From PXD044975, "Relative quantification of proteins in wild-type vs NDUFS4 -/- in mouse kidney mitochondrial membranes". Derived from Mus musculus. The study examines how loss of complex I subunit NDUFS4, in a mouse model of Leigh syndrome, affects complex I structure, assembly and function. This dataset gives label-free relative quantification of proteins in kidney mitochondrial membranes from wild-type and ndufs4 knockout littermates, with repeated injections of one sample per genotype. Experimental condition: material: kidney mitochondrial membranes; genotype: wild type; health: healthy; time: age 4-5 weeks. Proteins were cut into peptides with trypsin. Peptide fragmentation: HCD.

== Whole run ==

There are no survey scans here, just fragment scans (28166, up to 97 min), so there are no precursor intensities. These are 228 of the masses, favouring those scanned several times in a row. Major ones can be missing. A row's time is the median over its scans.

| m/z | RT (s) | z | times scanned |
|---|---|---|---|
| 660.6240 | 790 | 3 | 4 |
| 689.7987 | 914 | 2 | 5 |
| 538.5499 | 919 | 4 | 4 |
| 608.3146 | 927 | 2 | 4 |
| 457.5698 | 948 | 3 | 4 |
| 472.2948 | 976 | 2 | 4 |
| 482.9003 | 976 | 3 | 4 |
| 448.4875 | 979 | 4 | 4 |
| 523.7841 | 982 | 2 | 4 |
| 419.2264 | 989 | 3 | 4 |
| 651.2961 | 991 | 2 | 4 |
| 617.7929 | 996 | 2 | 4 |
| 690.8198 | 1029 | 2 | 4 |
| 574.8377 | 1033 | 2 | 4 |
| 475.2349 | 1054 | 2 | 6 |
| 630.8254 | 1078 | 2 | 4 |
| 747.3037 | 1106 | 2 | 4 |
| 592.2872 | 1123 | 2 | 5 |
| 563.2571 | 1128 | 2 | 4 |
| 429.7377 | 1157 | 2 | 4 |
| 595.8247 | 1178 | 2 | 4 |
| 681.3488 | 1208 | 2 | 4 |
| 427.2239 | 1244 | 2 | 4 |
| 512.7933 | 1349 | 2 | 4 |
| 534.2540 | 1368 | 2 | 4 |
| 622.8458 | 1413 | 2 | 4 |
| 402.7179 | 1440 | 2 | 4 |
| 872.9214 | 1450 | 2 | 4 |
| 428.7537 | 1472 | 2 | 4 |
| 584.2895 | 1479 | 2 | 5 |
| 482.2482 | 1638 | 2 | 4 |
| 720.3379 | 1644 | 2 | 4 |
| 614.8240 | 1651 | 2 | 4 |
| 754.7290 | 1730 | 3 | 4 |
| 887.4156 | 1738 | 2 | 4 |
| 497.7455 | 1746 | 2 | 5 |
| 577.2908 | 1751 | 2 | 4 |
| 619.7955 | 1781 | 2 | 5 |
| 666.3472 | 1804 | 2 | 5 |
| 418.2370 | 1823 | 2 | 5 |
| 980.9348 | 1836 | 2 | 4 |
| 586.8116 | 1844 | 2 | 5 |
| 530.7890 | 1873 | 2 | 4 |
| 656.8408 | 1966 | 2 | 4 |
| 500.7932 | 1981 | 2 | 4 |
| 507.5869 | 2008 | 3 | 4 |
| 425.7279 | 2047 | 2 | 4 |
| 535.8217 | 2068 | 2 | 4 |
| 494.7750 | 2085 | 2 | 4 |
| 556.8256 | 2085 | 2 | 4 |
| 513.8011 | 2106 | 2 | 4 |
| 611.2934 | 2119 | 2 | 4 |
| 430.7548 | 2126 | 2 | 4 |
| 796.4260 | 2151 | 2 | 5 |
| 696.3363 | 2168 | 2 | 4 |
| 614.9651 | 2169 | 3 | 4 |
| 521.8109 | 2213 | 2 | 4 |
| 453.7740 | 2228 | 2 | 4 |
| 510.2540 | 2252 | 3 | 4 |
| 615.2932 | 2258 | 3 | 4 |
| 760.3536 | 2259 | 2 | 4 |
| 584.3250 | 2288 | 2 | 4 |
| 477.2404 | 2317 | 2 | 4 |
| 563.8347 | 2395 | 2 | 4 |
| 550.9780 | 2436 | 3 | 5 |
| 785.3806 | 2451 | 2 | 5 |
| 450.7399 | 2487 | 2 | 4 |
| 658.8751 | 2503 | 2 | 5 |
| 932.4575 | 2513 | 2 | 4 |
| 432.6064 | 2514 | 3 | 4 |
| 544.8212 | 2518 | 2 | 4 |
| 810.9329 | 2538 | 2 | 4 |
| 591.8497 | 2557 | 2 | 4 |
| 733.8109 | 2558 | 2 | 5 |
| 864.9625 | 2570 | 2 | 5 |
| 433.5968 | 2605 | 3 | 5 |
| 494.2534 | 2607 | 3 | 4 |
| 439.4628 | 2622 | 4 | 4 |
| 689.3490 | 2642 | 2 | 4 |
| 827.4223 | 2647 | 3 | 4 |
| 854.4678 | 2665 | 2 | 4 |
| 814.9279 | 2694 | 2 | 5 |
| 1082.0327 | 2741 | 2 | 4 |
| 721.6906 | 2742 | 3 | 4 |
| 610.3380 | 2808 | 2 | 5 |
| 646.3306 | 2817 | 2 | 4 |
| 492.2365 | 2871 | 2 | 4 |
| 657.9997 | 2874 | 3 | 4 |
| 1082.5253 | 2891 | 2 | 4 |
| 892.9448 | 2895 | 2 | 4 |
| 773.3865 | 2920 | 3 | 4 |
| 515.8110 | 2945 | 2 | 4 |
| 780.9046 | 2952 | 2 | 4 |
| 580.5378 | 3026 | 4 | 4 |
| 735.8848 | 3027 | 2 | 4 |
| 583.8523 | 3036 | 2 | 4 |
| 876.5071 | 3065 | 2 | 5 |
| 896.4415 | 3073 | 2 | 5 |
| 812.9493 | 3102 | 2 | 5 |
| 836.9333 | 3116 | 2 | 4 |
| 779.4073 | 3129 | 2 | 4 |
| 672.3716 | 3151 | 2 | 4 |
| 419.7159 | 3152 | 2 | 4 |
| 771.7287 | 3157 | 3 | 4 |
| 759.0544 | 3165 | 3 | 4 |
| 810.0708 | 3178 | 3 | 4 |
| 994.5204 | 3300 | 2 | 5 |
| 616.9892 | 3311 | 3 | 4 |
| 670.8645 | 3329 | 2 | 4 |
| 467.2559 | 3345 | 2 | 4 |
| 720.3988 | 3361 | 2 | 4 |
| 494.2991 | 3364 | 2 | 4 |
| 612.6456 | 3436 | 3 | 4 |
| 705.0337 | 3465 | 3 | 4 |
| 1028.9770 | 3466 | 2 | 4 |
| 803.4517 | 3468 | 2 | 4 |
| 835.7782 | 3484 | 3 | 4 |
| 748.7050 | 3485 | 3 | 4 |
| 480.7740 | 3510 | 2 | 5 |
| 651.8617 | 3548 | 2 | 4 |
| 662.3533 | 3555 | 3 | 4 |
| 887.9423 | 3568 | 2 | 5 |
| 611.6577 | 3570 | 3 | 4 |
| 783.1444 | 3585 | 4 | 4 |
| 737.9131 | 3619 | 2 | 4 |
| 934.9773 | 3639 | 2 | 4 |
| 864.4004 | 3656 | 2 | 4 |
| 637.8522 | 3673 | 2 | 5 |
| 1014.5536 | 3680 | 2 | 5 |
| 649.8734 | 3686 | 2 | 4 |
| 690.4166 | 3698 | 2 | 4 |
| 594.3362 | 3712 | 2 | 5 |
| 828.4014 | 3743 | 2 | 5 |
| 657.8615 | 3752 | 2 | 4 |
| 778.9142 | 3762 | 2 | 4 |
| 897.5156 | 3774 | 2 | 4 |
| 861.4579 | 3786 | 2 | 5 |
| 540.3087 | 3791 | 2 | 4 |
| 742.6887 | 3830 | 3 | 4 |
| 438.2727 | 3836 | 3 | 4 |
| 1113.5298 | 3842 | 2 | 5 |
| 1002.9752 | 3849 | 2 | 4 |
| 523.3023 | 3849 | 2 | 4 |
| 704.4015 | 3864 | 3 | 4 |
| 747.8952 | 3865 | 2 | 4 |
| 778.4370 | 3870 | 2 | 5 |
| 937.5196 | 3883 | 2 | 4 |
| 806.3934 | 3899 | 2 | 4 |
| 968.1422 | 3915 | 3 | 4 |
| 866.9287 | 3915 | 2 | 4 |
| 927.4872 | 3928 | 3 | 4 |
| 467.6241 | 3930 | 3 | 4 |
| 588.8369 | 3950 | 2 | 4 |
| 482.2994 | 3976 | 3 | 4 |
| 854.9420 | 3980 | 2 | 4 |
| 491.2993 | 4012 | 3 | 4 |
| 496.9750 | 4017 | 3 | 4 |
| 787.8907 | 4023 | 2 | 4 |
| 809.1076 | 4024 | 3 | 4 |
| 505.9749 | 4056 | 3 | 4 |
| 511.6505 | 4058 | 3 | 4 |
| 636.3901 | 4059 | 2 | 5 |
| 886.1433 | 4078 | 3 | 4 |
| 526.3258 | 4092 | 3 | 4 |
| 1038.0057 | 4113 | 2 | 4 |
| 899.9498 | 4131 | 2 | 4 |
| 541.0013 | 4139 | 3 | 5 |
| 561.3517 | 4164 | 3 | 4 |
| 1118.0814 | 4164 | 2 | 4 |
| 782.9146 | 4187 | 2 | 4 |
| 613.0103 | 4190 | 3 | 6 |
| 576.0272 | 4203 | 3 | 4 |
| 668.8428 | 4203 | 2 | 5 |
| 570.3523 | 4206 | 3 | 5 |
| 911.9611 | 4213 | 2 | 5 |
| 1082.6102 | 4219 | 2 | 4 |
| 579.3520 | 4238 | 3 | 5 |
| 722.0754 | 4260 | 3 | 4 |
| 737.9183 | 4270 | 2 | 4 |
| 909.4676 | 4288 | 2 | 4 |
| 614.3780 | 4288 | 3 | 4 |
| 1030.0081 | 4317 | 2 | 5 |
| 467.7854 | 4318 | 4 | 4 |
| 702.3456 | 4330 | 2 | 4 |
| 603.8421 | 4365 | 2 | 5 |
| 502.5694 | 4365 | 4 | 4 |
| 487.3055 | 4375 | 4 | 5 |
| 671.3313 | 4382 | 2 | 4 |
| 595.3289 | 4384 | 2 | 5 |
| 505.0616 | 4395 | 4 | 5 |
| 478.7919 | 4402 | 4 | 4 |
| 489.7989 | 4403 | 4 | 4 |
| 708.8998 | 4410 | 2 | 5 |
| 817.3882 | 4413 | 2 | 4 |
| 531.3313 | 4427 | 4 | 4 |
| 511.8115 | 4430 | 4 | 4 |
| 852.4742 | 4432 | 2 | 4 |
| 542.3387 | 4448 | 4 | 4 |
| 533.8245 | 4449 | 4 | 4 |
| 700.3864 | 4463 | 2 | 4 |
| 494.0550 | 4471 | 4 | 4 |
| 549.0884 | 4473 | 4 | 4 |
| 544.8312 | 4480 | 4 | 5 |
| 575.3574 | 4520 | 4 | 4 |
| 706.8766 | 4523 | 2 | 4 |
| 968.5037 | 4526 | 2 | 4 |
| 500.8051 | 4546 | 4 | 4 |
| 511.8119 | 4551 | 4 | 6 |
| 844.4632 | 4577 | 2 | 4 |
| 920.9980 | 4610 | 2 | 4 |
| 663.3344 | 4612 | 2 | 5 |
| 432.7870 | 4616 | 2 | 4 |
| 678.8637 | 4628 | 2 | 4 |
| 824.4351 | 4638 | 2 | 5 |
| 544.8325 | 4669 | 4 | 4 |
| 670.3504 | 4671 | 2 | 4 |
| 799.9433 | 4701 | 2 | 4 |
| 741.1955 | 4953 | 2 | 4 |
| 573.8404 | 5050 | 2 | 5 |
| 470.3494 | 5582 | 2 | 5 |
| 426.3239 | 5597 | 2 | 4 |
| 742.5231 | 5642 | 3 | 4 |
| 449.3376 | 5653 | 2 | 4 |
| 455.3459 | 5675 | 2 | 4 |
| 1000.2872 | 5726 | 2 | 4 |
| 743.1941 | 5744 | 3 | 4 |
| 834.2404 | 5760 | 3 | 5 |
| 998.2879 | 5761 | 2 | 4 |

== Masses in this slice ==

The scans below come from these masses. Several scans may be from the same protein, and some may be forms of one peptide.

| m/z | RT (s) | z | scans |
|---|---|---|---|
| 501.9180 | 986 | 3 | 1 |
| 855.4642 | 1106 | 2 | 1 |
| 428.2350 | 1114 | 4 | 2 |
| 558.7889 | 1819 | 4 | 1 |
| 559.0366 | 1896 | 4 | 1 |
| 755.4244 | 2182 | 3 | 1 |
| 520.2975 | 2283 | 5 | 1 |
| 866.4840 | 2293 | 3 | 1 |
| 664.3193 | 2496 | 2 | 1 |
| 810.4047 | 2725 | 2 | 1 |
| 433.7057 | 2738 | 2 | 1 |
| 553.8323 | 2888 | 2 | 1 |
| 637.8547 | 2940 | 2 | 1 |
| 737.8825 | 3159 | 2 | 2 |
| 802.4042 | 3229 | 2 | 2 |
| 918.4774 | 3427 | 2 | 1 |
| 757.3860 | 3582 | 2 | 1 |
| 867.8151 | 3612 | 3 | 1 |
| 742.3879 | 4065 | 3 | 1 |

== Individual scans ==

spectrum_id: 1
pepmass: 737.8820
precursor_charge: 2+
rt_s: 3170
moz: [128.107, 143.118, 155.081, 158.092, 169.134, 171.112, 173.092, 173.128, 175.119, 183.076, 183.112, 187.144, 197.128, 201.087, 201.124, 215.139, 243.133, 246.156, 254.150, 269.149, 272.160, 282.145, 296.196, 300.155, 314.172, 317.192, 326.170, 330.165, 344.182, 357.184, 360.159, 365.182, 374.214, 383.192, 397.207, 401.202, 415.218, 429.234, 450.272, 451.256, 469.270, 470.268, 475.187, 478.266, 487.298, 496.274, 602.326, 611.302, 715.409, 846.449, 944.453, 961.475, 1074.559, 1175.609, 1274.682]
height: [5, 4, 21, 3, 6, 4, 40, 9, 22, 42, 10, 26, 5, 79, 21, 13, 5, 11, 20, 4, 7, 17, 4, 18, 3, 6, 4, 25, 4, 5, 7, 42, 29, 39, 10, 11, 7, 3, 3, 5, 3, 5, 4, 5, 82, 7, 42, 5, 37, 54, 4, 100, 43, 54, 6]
Top candidate: EAVTLDMLDLGAAR
ID confidence: 0.99
Annotated peaks:
175.119 y1
246.156 y2
317.192 y3
374.214 y4
487.298 y5
602.326 y6
715.409 y7
846.449 y8
961.475 y9
1074.559 y10
1175.609 y11
1274.682 y12
201.087 b2
300.155 b3
401.202 b4
158.092 y1-NH3
357.184 y4-NH3
470.268 y5-NH3
415.218 y8-NH3++
944.453 y9-NH3
183.076 b2-H2O
282.145 b3-H2O
383.192 b4-H2O
496.274 b5-H2O
611.302 b6-H2O
173.092 a2
272.160 a3
143.118 internal AV-CO
171.112 internal AV
173.128 internal VT-CO
183.112 internal VT-H2O
187.144 internal TL-CO
197.128 internal TL-H2O
201.124 internal VT
215.139 internal TL
330.165 internal TLD
360.159 internal LDM
429.234 internal VTLD
475.187 internal DMLD

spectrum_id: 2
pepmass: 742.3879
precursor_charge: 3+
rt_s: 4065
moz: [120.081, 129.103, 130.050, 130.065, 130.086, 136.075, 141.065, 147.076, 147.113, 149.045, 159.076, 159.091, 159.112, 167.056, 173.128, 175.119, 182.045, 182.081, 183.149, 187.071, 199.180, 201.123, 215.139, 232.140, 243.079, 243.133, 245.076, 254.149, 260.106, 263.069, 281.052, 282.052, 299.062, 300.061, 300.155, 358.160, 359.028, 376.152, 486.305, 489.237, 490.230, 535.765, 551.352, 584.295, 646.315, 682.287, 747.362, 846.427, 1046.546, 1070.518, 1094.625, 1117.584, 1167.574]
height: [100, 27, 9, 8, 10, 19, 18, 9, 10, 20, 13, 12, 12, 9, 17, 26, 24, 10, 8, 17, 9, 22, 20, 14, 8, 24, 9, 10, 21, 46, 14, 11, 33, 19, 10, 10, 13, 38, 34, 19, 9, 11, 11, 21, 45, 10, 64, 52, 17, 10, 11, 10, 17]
Top candidate: EFLDEVIVLPPGEWDPTIR
ID confidence: 0.60
Annotated peaks:
175.119 y1
486.305 y4
1070.518 y9
535.765 y9++
1167.574 y10
584.295 y10++
846.427 b7
358.160 internal LDE
682.287 internal PPGEWD
120.081 immonium F
159.091 immonium W

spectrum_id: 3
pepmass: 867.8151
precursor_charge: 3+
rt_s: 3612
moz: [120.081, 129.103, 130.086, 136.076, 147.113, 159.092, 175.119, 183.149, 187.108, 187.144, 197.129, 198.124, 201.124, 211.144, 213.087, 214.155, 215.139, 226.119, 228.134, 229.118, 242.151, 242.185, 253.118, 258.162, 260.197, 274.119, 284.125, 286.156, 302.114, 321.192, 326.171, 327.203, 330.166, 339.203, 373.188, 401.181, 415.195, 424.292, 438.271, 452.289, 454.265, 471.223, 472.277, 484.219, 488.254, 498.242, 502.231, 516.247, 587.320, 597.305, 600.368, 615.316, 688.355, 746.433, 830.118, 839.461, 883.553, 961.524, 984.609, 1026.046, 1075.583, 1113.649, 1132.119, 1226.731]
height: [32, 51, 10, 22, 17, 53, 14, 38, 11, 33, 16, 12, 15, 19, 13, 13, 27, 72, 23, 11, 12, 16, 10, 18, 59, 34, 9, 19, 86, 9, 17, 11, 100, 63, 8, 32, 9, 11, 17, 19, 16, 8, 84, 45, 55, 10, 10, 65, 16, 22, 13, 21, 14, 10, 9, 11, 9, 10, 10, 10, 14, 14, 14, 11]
Top candidate: LPQLVEMIADHQIETGLLKPDLK
ID confidence: 0.99
Annotated peaks:
147.113 y1
260.197 y2
472.277 y4
600.368 y5
883.553 y8
984.609 y9
1113.649 y10
1226.731 y11
746.433 y13++
839.461 y15++
961.524 y17++
1026.046 y18++
1075.583 y19++
1132.119 y20++
830.118 y22+++
211.144 b2
339.203 b3
452.289 b4
688.355 b12++
129.103 y1-H2O
130.086 y1-NH3
242.185 y2-H2O
454.265 y4-H2O
321.192 b3-H2O
615.316 b11-H2O++
183.149 a2
424.292 a4
326.171 internal PDL
438.271 internal PQLV

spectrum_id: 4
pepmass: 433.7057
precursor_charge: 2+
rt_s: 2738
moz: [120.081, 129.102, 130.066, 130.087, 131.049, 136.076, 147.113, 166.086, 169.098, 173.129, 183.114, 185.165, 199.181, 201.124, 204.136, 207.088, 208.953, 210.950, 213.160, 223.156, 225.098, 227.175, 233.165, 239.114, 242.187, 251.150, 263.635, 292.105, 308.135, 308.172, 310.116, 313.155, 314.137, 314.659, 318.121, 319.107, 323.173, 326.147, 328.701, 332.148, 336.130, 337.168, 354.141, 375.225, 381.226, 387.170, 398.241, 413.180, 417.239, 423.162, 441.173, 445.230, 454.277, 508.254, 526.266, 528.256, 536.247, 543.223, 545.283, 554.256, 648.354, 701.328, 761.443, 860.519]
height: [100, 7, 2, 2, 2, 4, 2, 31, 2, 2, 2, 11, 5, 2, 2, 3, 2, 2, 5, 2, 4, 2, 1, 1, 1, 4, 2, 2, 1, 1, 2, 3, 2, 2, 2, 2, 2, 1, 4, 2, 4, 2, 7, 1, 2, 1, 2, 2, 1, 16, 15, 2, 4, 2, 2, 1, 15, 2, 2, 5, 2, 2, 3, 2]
Top candidate: DTHSLFF
ID confidence: 0.85
Annotated peaks:
166.086 y1
313.155 y2
354.141 b3
441.173 b4
554.256 b5
701.328 b6
336.130 b3-H2O
423.162 b4-H2O
536.247 b5-H2O
326.147 a3
413.180 a4
526.266 a5
173.129 internal SL-CO
183.114 internal SL-H2O
201.124 internal SL
207.088 internal HS-H2O
225.098 internal HS
239.114 internal TH
120.081 immonium F

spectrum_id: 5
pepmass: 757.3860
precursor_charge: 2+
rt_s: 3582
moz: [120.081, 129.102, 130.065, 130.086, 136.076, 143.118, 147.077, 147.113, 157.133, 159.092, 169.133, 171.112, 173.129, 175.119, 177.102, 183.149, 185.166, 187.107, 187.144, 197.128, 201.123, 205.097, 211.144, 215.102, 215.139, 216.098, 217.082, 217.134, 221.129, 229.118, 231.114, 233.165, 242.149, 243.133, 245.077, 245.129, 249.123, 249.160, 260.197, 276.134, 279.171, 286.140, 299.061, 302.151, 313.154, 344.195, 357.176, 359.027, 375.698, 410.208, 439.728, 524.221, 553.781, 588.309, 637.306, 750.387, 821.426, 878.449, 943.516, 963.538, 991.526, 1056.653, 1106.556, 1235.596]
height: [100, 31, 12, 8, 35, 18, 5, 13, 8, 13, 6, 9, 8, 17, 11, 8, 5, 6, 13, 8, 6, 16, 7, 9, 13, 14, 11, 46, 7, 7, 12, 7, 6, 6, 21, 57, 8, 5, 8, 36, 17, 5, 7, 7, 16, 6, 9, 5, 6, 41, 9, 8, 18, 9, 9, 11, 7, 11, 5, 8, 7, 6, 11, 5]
Top candidate: DRHDLIAGIDEFL
ID confidence: 0.99
Annotated peaks:
279.171 y2
524.221 b4
637.306 b5
750.387 b6
375.698 b6++
821.426 b7
878.449 b8
439.728 b8++
991.526 b9
1106.556 b10
553.781 b10++
1235.596 b11
963.538 a9
242.149 internal IAG
286.140 internal GID
357.176 internal AGID
120.081 immonium F

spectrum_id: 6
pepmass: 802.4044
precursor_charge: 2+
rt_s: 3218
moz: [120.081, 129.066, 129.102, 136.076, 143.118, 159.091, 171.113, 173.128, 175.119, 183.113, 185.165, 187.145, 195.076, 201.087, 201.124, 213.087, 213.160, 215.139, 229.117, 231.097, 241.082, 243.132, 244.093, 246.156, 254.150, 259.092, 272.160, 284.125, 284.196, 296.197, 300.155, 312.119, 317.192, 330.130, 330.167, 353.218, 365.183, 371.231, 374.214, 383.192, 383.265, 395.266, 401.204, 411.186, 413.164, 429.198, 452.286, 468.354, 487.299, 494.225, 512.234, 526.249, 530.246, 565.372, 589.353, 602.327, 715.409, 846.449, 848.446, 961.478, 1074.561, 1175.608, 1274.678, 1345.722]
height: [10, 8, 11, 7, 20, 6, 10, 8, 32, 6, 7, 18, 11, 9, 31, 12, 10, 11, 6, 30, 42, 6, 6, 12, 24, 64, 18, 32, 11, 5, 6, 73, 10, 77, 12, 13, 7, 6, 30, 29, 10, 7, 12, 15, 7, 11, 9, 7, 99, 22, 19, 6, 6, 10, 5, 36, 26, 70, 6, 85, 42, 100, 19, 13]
Relative to scan 1, the neutral mass is about 129.04 Da heavier. The peaks in common include that scan's y5, y6, y7, y8, y9, y10, y11 and y12. Moved by the same mass: scan 1's b2 to 330.130 (b3 here), b3 to 429.198 (b4 here), b4 to 530.246 (b5 here).
Top candidate: EEAVTLDMLDLGAAR
ID confidence: 0.99
Annotated peaks:
175.119 y1
246.156 y2
317.192 y3
374.214 y4
487.299 y5
602.327 y6
715.409 y7
846.449 y8
961.478 y9
1074.561 y10
1175.608 y11
1274.678 y12
1345.722 y13
259.092 b2
330.130 b3
429.198 b4
530.246 b5
241.082 b2-H2O
312.119 b3-H2O
411.186 b4-H2O
512.234 b5-H2O
231.097 a2
401.204 a4
129.066 internal GA
143.118 internal AV-CO
171.113 internal AV
173.128 internal VT-CO
183.113 internal VT-H2O
187.145 internal TL-CO
201.087 internal EA
201.124 internal VT
215.139 internal TL
229.117 internal LD
254.150 internal AVT-H2O
272.160 internal AVT
300.155 internal EAV
330.167 internal TLD

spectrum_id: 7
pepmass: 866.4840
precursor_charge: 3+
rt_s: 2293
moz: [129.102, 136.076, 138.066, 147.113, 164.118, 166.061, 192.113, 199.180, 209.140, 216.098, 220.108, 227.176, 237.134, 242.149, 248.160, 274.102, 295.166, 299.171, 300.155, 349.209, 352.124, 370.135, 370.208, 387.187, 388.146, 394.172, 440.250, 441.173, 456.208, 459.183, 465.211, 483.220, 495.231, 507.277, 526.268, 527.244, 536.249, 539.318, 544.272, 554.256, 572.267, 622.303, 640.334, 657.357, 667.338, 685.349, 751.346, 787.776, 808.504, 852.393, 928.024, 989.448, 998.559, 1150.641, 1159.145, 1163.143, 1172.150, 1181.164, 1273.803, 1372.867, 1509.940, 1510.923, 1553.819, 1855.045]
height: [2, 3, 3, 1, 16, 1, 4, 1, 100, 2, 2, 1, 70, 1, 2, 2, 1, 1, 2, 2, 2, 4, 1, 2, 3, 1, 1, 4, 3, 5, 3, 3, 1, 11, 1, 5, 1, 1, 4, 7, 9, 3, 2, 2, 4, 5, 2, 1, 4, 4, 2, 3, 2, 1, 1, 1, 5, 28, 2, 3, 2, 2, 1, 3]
Top candidate: HVPTLQVLRPGLVVVHTEDGTTTK
ID confidence: 0.90
Annotated peaks:
147.113 y1
248.160 y2
349.209 y3
507.277 y5
622.303 y6
751.346 y7
852.393 y8
989.448 y9
495.231 y9++
1553.819 y15
1181.164 y22++
787.776 y22+++
237.134 b2
1509.940 b14
129.102 y1-H2O
536.249 y10-NH3++
1172.150 y22-H2O++
209.140 a2
242.149 internal LQ
274.102 internal DGT
440.250 internal PTLQ
539.318 internal PTLQV

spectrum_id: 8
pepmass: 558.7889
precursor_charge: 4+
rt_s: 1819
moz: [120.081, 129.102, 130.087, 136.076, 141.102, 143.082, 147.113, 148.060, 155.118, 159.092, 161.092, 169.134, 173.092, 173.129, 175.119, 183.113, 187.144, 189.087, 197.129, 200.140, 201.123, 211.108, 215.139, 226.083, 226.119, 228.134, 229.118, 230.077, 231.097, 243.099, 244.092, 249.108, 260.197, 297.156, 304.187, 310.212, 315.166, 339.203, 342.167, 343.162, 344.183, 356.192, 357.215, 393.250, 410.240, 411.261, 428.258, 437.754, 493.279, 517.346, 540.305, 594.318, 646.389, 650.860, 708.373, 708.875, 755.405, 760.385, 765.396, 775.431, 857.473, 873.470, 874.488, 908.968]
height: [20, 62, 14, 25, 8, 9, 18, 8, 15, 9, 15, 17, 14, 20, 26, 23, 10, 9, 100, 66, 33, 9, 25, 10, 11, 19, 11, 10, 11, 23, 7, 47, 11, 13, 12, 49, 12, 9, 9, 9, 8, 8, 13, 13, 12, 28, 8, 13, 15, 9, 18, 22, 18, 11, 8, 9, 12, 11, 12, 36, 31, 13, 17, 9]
Top candidate: NLTSSSLNDISDKPEKDQLK
ID confidence: 0.98
Annotated peaks:
147.113 y1
260.197 y2
857.473 y7
594.318 y10++
650.860 y11++
708.373 y12++
765.396 y13++
908.968 y16++
228.134 b2
129.102 y1-H2O
130.087 y1-NH3
211.108 b2-NH3
200.140 a2
297.156 internal SLN-H2O
315.166 internal SLN
343.162 internal LND
708.875 y12++ iso1

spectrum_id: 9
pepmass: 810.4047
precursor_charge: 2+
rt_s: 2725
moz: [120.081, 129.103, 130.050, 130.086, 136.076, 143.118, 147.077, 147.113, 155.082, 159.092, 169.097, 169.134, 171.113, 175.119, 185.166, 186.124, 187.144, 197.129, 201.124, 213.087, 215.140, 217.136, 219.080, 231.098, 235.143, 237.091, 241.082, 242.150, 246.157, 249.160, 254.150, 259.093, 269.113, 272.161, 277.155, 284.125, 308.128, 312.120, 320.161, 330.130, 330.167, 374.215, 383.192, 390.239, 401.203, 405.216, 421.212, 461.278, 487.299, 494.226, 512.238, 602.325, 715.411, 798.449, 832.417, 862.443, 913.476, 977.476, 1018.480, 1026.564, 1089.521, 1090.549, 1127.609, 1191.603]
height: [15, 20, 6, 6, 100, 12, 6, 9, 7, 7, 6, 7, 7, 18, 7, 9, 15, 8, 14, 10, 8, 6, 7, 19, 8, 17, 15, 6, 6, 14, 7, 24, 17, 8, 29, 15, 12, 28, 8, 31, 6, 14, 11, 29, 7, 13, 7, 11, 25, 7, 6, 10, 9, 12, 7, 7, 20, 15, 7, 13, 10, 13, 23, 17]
Against scan 6, this peptide measures about 16.00 Da heavier. Shared peaks include scan 6's b2, b3, y1, y2, y4, y5, y6 and y7. Shifted by that mass: that scan's y8 to 862.443, y9 to 977.476, y10 to 1090.549, y11 to 1191.603.
Top candidate: EEAVTLDM(ox)LDLGAAR
ID confidence: 0.99
Annotated peaks:
175.119 y1
246.157 y2
374.215 y4
487.299 y5
602.325 y6
715.411 y7
862.443 y8
977.476 y9
1090.549 y10
1191.603 y11
259.093 b2
330.130 b3
1018.480 b9
798.449 y8-CH4SO
913.476 y9-CH4SO
1026.564 y10-CH4SO
1127.609 y11-CH4SO
241.082 b2-H2O
312.120 b3-H2O
512.238 b5-H2O
231.098 a2
242.150 internal LGA
254.150 internal AVT-H2O
272.161 internal AVT
330.167 internal TLD
401.203 internal EAVT

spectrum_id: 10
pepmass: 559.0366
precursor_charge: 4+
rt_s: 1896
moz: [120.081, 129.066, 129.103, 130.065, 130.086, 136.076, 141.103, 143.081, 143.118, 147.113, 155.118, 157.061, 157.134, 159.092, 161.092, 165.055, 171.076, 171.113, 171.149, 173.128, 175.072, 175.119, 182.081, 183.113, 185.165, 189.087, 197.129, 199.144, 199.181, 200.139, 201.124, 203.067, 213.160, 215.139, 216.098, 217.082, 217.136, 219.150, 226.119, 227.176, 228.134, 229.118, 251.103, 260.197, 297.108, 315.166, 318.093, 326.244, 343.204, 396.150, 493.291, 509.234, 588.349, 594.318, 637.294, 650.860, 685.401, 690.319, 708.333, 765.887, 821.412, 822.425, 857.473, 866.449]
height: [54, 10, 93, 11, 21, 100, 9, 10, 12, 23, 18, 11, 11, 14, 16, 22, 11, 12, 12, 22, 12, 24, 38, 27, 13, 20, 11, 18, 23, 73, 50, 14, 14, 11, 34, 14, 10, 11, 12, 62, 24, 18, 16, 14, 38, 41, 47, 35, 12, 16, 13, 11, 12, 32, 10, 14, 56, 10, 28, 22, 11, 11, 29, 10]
Relative to scan 8, the neutral mass is about 0.99 Da heavier. The peaks in common include scan 8's b2, y1, y2, y7, y10++ and y11++. Shifted by that mass, divided by the ion's charge: that scan's y13++ to 765.887.
Top candidate: NLTSSSLN(deam)DISDKPEKDQLK
ID confidence: 0.85
Annotated peaks:
147.113 y1
260.197 y2
857.473 y7
493.291 y8++
594.318 y10++
650.860 y11++
765.887 y13++
822.425 y14++
228.134 b2
129.103 y1-H2O
130.086 y1-NH3
200.139 a2

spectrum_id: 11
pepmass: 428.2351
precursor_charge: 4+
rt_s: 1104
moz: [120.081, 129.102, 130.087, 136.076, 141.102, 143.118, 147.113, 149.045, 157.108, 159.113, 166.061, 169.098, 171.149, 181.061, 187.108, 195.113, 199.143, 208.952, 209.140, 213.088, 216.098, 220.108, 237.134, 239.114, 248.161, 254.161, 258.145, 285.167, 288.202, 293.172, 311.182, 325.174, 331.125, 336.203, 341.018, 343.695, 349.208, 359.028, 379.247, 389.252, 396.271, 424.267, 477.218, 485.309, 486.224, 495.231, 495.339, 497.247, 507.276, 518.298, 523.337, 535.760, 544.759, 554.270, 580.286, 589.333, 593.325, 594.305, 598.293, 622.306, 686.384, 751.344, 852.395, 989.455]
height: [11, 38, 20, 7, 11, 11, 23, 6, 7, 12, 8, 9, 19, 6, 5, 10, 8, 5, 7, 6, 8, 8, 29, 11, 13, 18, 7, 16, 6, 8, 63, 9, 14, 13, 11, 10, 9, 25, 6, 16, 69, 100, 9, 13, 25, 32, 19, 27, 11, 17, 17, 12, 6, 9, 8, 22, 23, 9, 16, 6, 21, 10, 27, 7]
Relative to scan 7, the neutral mass is about 887.52 Da lighter. Shared peaks include scan 7's y2, y3, y5, y6, y7, y8, y9 and y9++.
Top candidate: RPGLVVVHTEDGTTTK
ID confidence: 0.99
Annotated peaks:
147.113 y1
248.161 y2
349.208 y3
507.276 y5
622.306 y6
751.344 y7
852.395 y8
989.455 y9
495.231 y9++
544.759 y10++
594.305 y11++
254.161 b2
311.182 b3
424.267 b4
523.337 b5
129.102 y1-H2O
130.087 y1-NH3
486.224 y9-H2O++
535.760 y10-H2O++
237.134 b2-NH3
293.172 b3-H2O
593.325 b11-H2O++
396.271 a4
495.339 a5
171.149 internal VV-CO
199.143 internal VV
239.114 internal HT
336.203 internal VVH

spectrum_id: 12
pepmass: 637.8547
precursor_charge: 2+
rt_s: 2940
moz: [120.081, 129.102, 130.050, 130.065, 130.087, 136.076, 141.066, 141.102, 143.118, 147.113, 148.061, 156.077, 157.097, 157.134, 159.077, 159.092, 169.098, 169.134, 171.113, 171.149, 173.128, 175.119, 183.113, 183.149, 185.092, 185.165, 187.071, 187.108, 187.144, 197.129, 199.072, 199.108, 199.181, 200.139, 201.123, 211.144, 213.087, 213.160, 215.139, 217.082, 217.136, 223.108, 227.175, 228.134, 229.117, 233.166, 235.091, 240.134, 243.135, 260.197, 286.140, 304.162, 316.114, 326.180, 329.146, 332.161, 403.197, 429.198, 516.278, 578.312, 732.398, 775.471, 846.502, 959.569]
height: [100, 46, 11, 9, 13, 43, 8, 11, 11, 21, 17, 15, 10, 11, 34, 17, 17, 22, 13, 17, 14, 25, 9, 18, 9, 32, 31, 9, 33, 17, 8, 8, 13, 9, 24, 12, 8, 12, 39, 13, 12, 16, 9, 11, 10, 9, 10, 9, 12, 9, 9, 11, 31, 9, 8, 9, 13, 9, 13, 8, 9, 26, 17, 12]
Top candidate: DAELAPAYALLK
ID confidence: 0.99
Annotated peaks:
147.113 y1
260.197 y2
775.471 y7
846.502 y8
187.071 b2
316.114 b3
429.198 b4
129.102 y1-H2O
130.087 y1-NH3
159.077 a2
240.134 internal APA
332.161 internal PAY
403.197 internal APAY
516.278 internal PAYAL
136.076 immonium Y

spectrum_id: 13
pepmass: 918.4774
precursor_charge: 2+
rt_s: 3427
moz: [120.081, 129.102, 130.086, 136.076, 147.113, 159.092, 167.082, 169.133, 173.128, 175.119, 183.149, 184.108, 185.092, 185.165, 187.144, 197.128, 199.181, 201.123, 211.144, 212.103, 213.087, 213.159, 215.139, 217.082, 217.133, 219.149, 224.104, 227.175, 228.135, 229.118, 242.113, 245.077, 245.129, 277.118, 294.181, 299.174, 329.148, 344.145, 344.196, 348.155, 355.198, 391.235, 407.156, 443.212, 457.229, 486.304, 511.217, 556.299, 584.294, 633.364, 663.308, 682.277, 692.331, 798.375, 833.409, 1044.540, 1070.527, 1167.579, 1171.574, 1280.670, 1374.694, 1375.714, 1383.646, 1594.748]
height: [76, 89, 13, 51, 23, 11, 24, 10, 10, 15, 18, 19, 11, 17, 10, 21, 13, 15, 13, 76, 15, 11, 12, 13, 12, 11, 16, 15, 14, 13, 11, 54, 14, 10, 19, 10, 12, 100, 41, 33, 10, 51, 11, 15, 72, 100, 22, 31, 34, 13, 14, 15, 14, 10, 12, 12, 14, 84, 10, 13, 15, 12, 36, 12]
Top candidate: DEVIVLPPGEWDPTIR
ID confidence: 0.99
Annotated peaks:
175.119 y1
486.304 y4
1070.527 y9
1167.579 y10
584.294 y10++
1280.670 y11
245.077 b2
344.145 b3
457.229 b4
556.299 b5
217.082 a2
159.092 immonium W

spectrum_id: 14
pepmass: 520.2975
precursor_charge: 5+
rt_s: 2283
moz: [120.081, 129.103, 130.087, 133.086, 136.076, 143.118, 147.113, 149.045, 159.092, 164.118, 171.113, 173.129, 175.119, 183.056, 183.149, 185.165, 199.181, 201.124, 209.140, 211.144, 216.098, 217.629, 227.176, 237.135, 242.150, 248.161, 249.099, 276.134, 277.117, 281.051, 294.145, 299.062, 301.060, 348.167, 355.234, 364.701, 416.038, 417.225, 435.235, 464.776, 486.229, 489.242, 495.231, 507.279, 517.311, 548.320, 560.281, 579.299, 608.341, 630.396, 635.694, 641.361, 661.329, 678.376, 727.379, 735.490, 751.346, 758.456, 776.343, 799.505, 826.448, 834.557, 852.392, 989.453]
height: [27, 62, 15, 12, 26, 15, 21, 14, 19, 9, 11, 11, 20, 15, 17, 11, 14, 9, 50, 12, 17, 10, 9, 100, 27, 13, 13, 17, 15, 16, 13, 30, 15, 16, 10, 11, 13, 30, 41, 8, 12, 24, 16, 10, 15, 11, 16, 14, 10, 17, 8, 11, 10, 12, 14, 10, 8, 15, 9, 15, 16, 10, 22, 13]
The same neutral mass as scan 7, in a different charge state and at about the same time. Recurring here: that scan's b2, y1, y2, y5, y7, y8, y9 and y9++.
Top candidate: HVPTLQVLRPGLVVVHTEDGTTTK
ID confidence: 0.90
Annotated peaks:
147.113 y1
248.161 y2
507.279 y5
751.346 y7
852.392 y8
989.453 y9
495.231 y9++
608.341 y17+++
641.361 y18+++
237.135 b2
435.235 b4
548.320 b5
129.103 y1-H2O
130.087 y1-NH3
486.229 y9-H2O++
417.225 b4-H2O
209.140 a2

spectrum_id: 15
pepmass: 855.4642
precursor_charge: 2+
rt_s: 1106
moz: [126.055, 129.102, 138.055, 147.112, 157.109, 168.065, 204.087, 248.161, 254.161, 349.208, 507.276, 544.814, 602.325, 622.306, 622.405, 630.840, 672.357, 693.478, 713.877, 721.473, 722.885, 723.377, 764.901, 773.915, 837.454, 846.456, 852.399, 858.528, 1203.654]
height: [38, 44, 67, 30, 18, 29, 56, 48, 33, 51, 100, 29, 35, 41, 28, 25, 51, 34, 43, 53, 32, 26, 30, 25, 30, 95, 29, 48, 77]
Same neutral mass as scan 11, in a different charge state and at about the same time. Recurring here: scan 11's b2, y1, y2, y3, y5, y6 and y8.
Top candidate: RPGLVVVHTEDGTTTK
ID confidence: 0.99
Annotated peaks:
147.112 y1
248.161 y2
349.208 y3
507.276 y5
622.306 y6
852.399 y8
254.161 b2
622.405 b6
721.473 b7
858.528 b8
544.814 b10++
1203.654 b11
602.325 b11++
630.840 b12++
129.102 y1-H2O
672.357 b13-H2O++
722.885 b14-H2O++
723.377 b14-NH3++
693.478 a7
846.456 precursor-H2O++

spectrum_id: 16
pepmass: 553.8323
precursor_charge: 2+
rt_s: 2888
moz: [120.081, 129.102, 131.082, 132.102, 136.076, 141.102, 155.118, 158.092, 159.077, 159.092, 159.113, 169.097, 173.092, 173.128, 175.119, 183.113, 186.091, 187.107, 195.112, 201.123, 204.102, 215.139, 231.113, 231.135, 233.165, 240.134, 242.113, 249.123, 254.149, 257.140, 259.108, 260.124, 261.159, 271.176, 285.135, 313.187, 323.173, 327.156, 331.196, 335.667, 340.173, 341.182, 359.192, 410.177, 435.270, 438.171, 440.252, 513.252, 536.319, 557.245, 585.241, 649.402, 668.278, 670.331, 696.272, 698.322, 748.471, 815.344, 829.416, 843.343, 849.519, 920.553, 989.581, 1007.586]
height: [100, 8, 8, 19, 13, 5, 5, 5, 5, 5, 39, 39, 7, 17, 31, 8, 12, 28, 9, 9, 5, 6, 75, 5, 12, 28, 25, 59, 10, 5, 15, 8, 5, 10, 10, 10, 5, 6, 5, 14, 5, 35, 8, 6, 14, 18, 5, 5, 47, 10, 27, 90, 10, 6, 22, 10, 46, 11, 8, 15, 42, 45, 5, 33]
Top candidate: VSATVLTFLR
ID confidence: 0.99
Annotated peaks:
175.119 y1
435.270 y3
536.319 y4
649.402 y5
748.471 y6
849.519 y7
920.553 y8
1007.586 y9
187.107 b2
359.192 b4
158.092 y1-NH3
271.176 y2-NH3
989.581 y9-H2O
169.097 b2-H2O
240.134 b3-H2O
341.182 b4-H2O
440.252 b5-H2O
159.113 a2
331.196 a4
131.082 internal SA-CO
159.077 internal SA
173.092 internal AT
173.128 internal TV-CO
183.113 internal TV-H2O
201.123 internal TV
215.139 internal LT
231.113 internal TF-H2O
233.165 internal FL-CO
242.113 internal SAT-H2O
249.123 internal TF
260.124 internal SAT
261.159 internal FL
120.081 immonium F

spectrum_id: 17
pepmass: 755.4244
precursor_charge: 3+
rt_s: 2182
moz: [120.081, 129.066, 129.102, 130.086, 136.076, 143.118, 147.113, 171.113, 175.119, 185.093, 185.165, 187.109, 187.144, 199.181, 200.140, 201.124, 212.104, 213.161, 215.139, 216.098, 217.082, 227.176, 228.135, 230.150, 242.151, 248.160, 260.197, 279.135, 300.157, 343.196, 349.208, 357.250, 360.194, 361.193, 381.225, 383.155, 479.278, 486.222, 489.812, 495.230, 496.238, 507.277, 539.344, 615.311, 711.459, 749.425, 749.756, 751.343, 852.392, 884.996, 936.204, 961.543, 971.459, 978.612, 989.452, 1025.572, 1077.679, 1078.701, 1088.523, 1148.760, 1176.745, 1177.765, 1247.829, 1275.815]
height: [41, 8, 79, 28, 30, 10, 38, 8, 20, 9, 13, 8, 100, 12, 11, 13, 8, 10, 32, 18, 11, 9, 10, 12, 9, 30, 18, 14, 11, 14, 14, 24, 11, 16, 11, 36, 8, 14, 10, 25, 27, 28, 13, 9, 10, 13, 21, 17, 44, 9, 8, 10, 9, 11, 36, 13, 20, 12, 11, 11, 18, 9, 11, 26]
Relative to scan 7, this peptide measures about 333.18 Da lighter. Shared peaks include scan 7's y1, y2, y3, y5, y7, y8, y9 and y9++. Moved by the same mass: scan 7's b14 to 1176.745 (b11 here).
Top candidate: TLQVLRPGLVVVHTEDGTTTK
ID confidence: 0.99
Annotated peaks:
147.113 y1
248.160 y2
349.208 y3
507.277 y5
751.343 y7
852.392 y8
989.452 y9
495.230 y9++
1088.523 y10
961.543 y18++
1025.572 y19++
215.139 b2
343.196 b3
978.612 b9
489.812 b9++
1077.679 b10
539.344 b10++
1176.745 b11
1275.815 b12
129.102 y1-H2O
130.086 y1-NH3
230.150 y2-H2O
486.222 y9-H2O++
187.144 a2
749.425 precursor-H2O+++
749.756 precursor-NH3+++
143.118 internal GL-CO
171.113 internal GL
185.165 internal VL-CO
200.140 internal QV-CO
213.161 internal VL
228.135 internal QV
242.151 internal LQ

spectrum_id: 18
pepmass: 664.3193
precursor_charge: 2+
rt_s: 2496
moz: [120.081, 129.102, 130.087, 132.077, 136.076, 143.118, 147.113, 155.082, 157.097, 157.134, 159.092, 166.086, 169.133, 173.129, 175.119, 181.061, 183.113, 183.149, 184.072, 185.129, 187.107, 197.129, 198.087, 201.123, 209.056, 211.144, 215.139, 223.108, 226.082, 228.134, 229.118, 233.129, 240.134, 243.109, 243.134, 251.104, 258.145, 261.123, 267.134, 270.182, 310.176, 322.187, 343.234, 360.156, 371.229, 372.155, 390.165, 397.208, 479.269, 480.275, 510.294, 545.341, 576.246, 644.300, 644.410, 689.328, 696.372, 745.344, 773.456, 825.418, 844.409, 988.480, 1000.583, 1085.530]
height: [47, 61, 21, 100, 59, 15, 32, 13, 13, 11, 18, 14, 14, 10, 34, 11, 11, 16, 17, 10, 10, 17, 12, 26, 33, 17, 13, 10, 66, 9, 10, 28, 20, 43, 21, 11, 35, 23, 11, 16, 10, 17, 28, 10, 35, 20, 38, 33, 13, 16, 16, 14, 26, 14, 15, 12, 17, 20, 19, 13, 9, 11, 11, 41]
Top candidate: NQPYEWISYK
ID confidence: 0.99
Annotated peaks:
147.113 y1
310.176 y2
397.208 y3
510.294 y4
696.372 y5
825.418 y6
988.480 y7
1085.530 y8
243.109 b2
129.102 y1-H2O
130.087 y1-NH3
226.082 b2-NH3
372.155 internal PYE-H2O
390.165 internal PYE
576.246 internal PYEW
689.328 internal PYEWI
136.076 immonium Y
159.092 immonium W

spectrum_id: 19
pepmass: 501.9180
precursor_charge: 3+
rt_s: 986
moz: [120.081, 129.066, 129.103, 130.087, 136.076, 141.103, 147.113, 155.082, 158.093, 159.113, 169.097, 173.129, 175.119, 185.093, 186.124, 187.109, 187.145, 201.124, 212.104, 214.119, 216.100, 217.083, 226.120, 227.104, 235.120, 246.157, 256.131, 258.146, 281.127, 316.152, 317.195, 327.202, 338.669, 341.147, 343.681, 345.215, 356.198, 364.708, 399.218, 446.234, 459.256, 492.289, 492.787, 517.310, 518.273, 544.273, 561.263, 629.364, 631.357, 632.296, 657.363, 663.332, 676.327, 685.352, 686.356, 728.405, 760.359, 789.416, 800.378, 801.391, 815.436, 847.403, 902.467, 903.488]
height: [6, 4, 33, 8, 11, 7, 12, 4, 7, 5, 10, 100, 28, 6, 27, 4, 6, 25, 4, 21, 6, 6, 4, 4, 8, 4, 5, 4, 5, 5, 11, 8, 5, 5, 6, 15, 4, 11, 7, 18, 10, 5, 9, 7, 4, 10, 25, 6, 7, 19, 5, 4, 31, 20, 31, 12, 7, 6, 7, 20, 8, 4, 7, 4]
Top candidate: KAQSELSGAADEAAR
ID confidence: 0.99
Annotated peaks:
175.119 y1
246.157 y2
317.195 y3
446.234 y4
561.263 y5
632.296 y6
760.359 y8
847.403 y9
544.273 b5
657.363 b6
158.093 y1-NH3
629.364 a6

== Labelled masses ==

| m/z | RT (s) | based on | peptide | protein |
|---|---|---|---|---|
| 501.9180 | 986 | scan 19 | KAQSELSGAADEAAR | Atp5f1d |
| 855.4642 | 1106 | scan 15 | RPGLVVVHTEDGTTTK | Atp5f1d |
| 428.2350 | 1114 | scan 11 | RPGLVVVHTEDGTTTK | Atp5f1d |
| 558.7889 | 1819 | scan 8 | NLTSSSLNDISDKPEKDQLK | Slc4a4 |
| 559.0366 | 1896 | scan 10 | NLTSSSLN(deam)DISDKPEKDQLK | Slc4a4 |
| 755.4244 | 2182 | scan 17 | TLQVLRPGLVVVHTEDGTTTK | Atp5f1d |
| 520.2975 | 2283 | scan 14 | HVPTLQVLRPGLVVVHTEDGTTTK | Atp5f1d |
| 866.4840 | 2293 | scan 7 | HVPTLQVLRPGLVVVHTEDGTTTK | Atp5f1d |
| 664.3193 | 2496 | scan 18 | NQPYEWISYK | Acsl1 |
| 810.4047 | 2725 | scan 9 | EEAVTLDM(ox)LDLGAAR | Atp5f1d |
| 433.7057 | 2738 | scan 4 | DTHSLFF | Ddost |
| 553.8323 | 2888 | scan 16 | VSATVLTFLR | Acsl1 |
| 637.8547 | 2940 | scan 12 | DAELAPAYALLK | Coq7 |
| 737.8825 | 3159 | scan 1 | EAVTLDMLDLGAAR | Atp5f1d |
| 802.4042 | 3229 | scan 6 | EEAVTLDMLDLGAAR | Atp5f1d |
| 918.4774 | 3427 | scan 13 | DEVIVLPPGEWDPTIR | Slc4a4 |
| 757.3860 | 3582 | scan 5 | DRHDLIAGIDEFL | Slc4a4 |
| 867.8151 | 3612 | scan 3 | LPQLVEMIADHQIETGLLKPDLK | Slc4a4 |
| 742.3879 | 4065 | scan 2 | EFLDEVIVLPPGEWDPTIR (uncertain) | Slc4a4, if the peptide is right |

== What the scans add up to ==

- Scans 1, 6, 7, 9, 11, 14, 15, 17 and 19: 6 peptides of ATP synthase F(1) complex subunit delta, mitochondrial (Atp5f1d, Q9D3D9). These scans cover residues 73-96, 117-131 and 136-150 of its 168 residues.
- Scans 3, 5, 8, 10 and 13: 4 peptides of Electrogenic sodium bicarbonate cotransporter 1 (Slc4a4, O88343). These scans cover residues 179-201, 252-271 and 362-390 of its 1079 residues. Scan 2 may belong here too.
- Scans 16 and 18: 2 peptides of Long-chain-fatty-acid--CoA ligase 1 (Acsl1, P41216). These scans cover residues 116-125 and 439-448 of its 699 residues.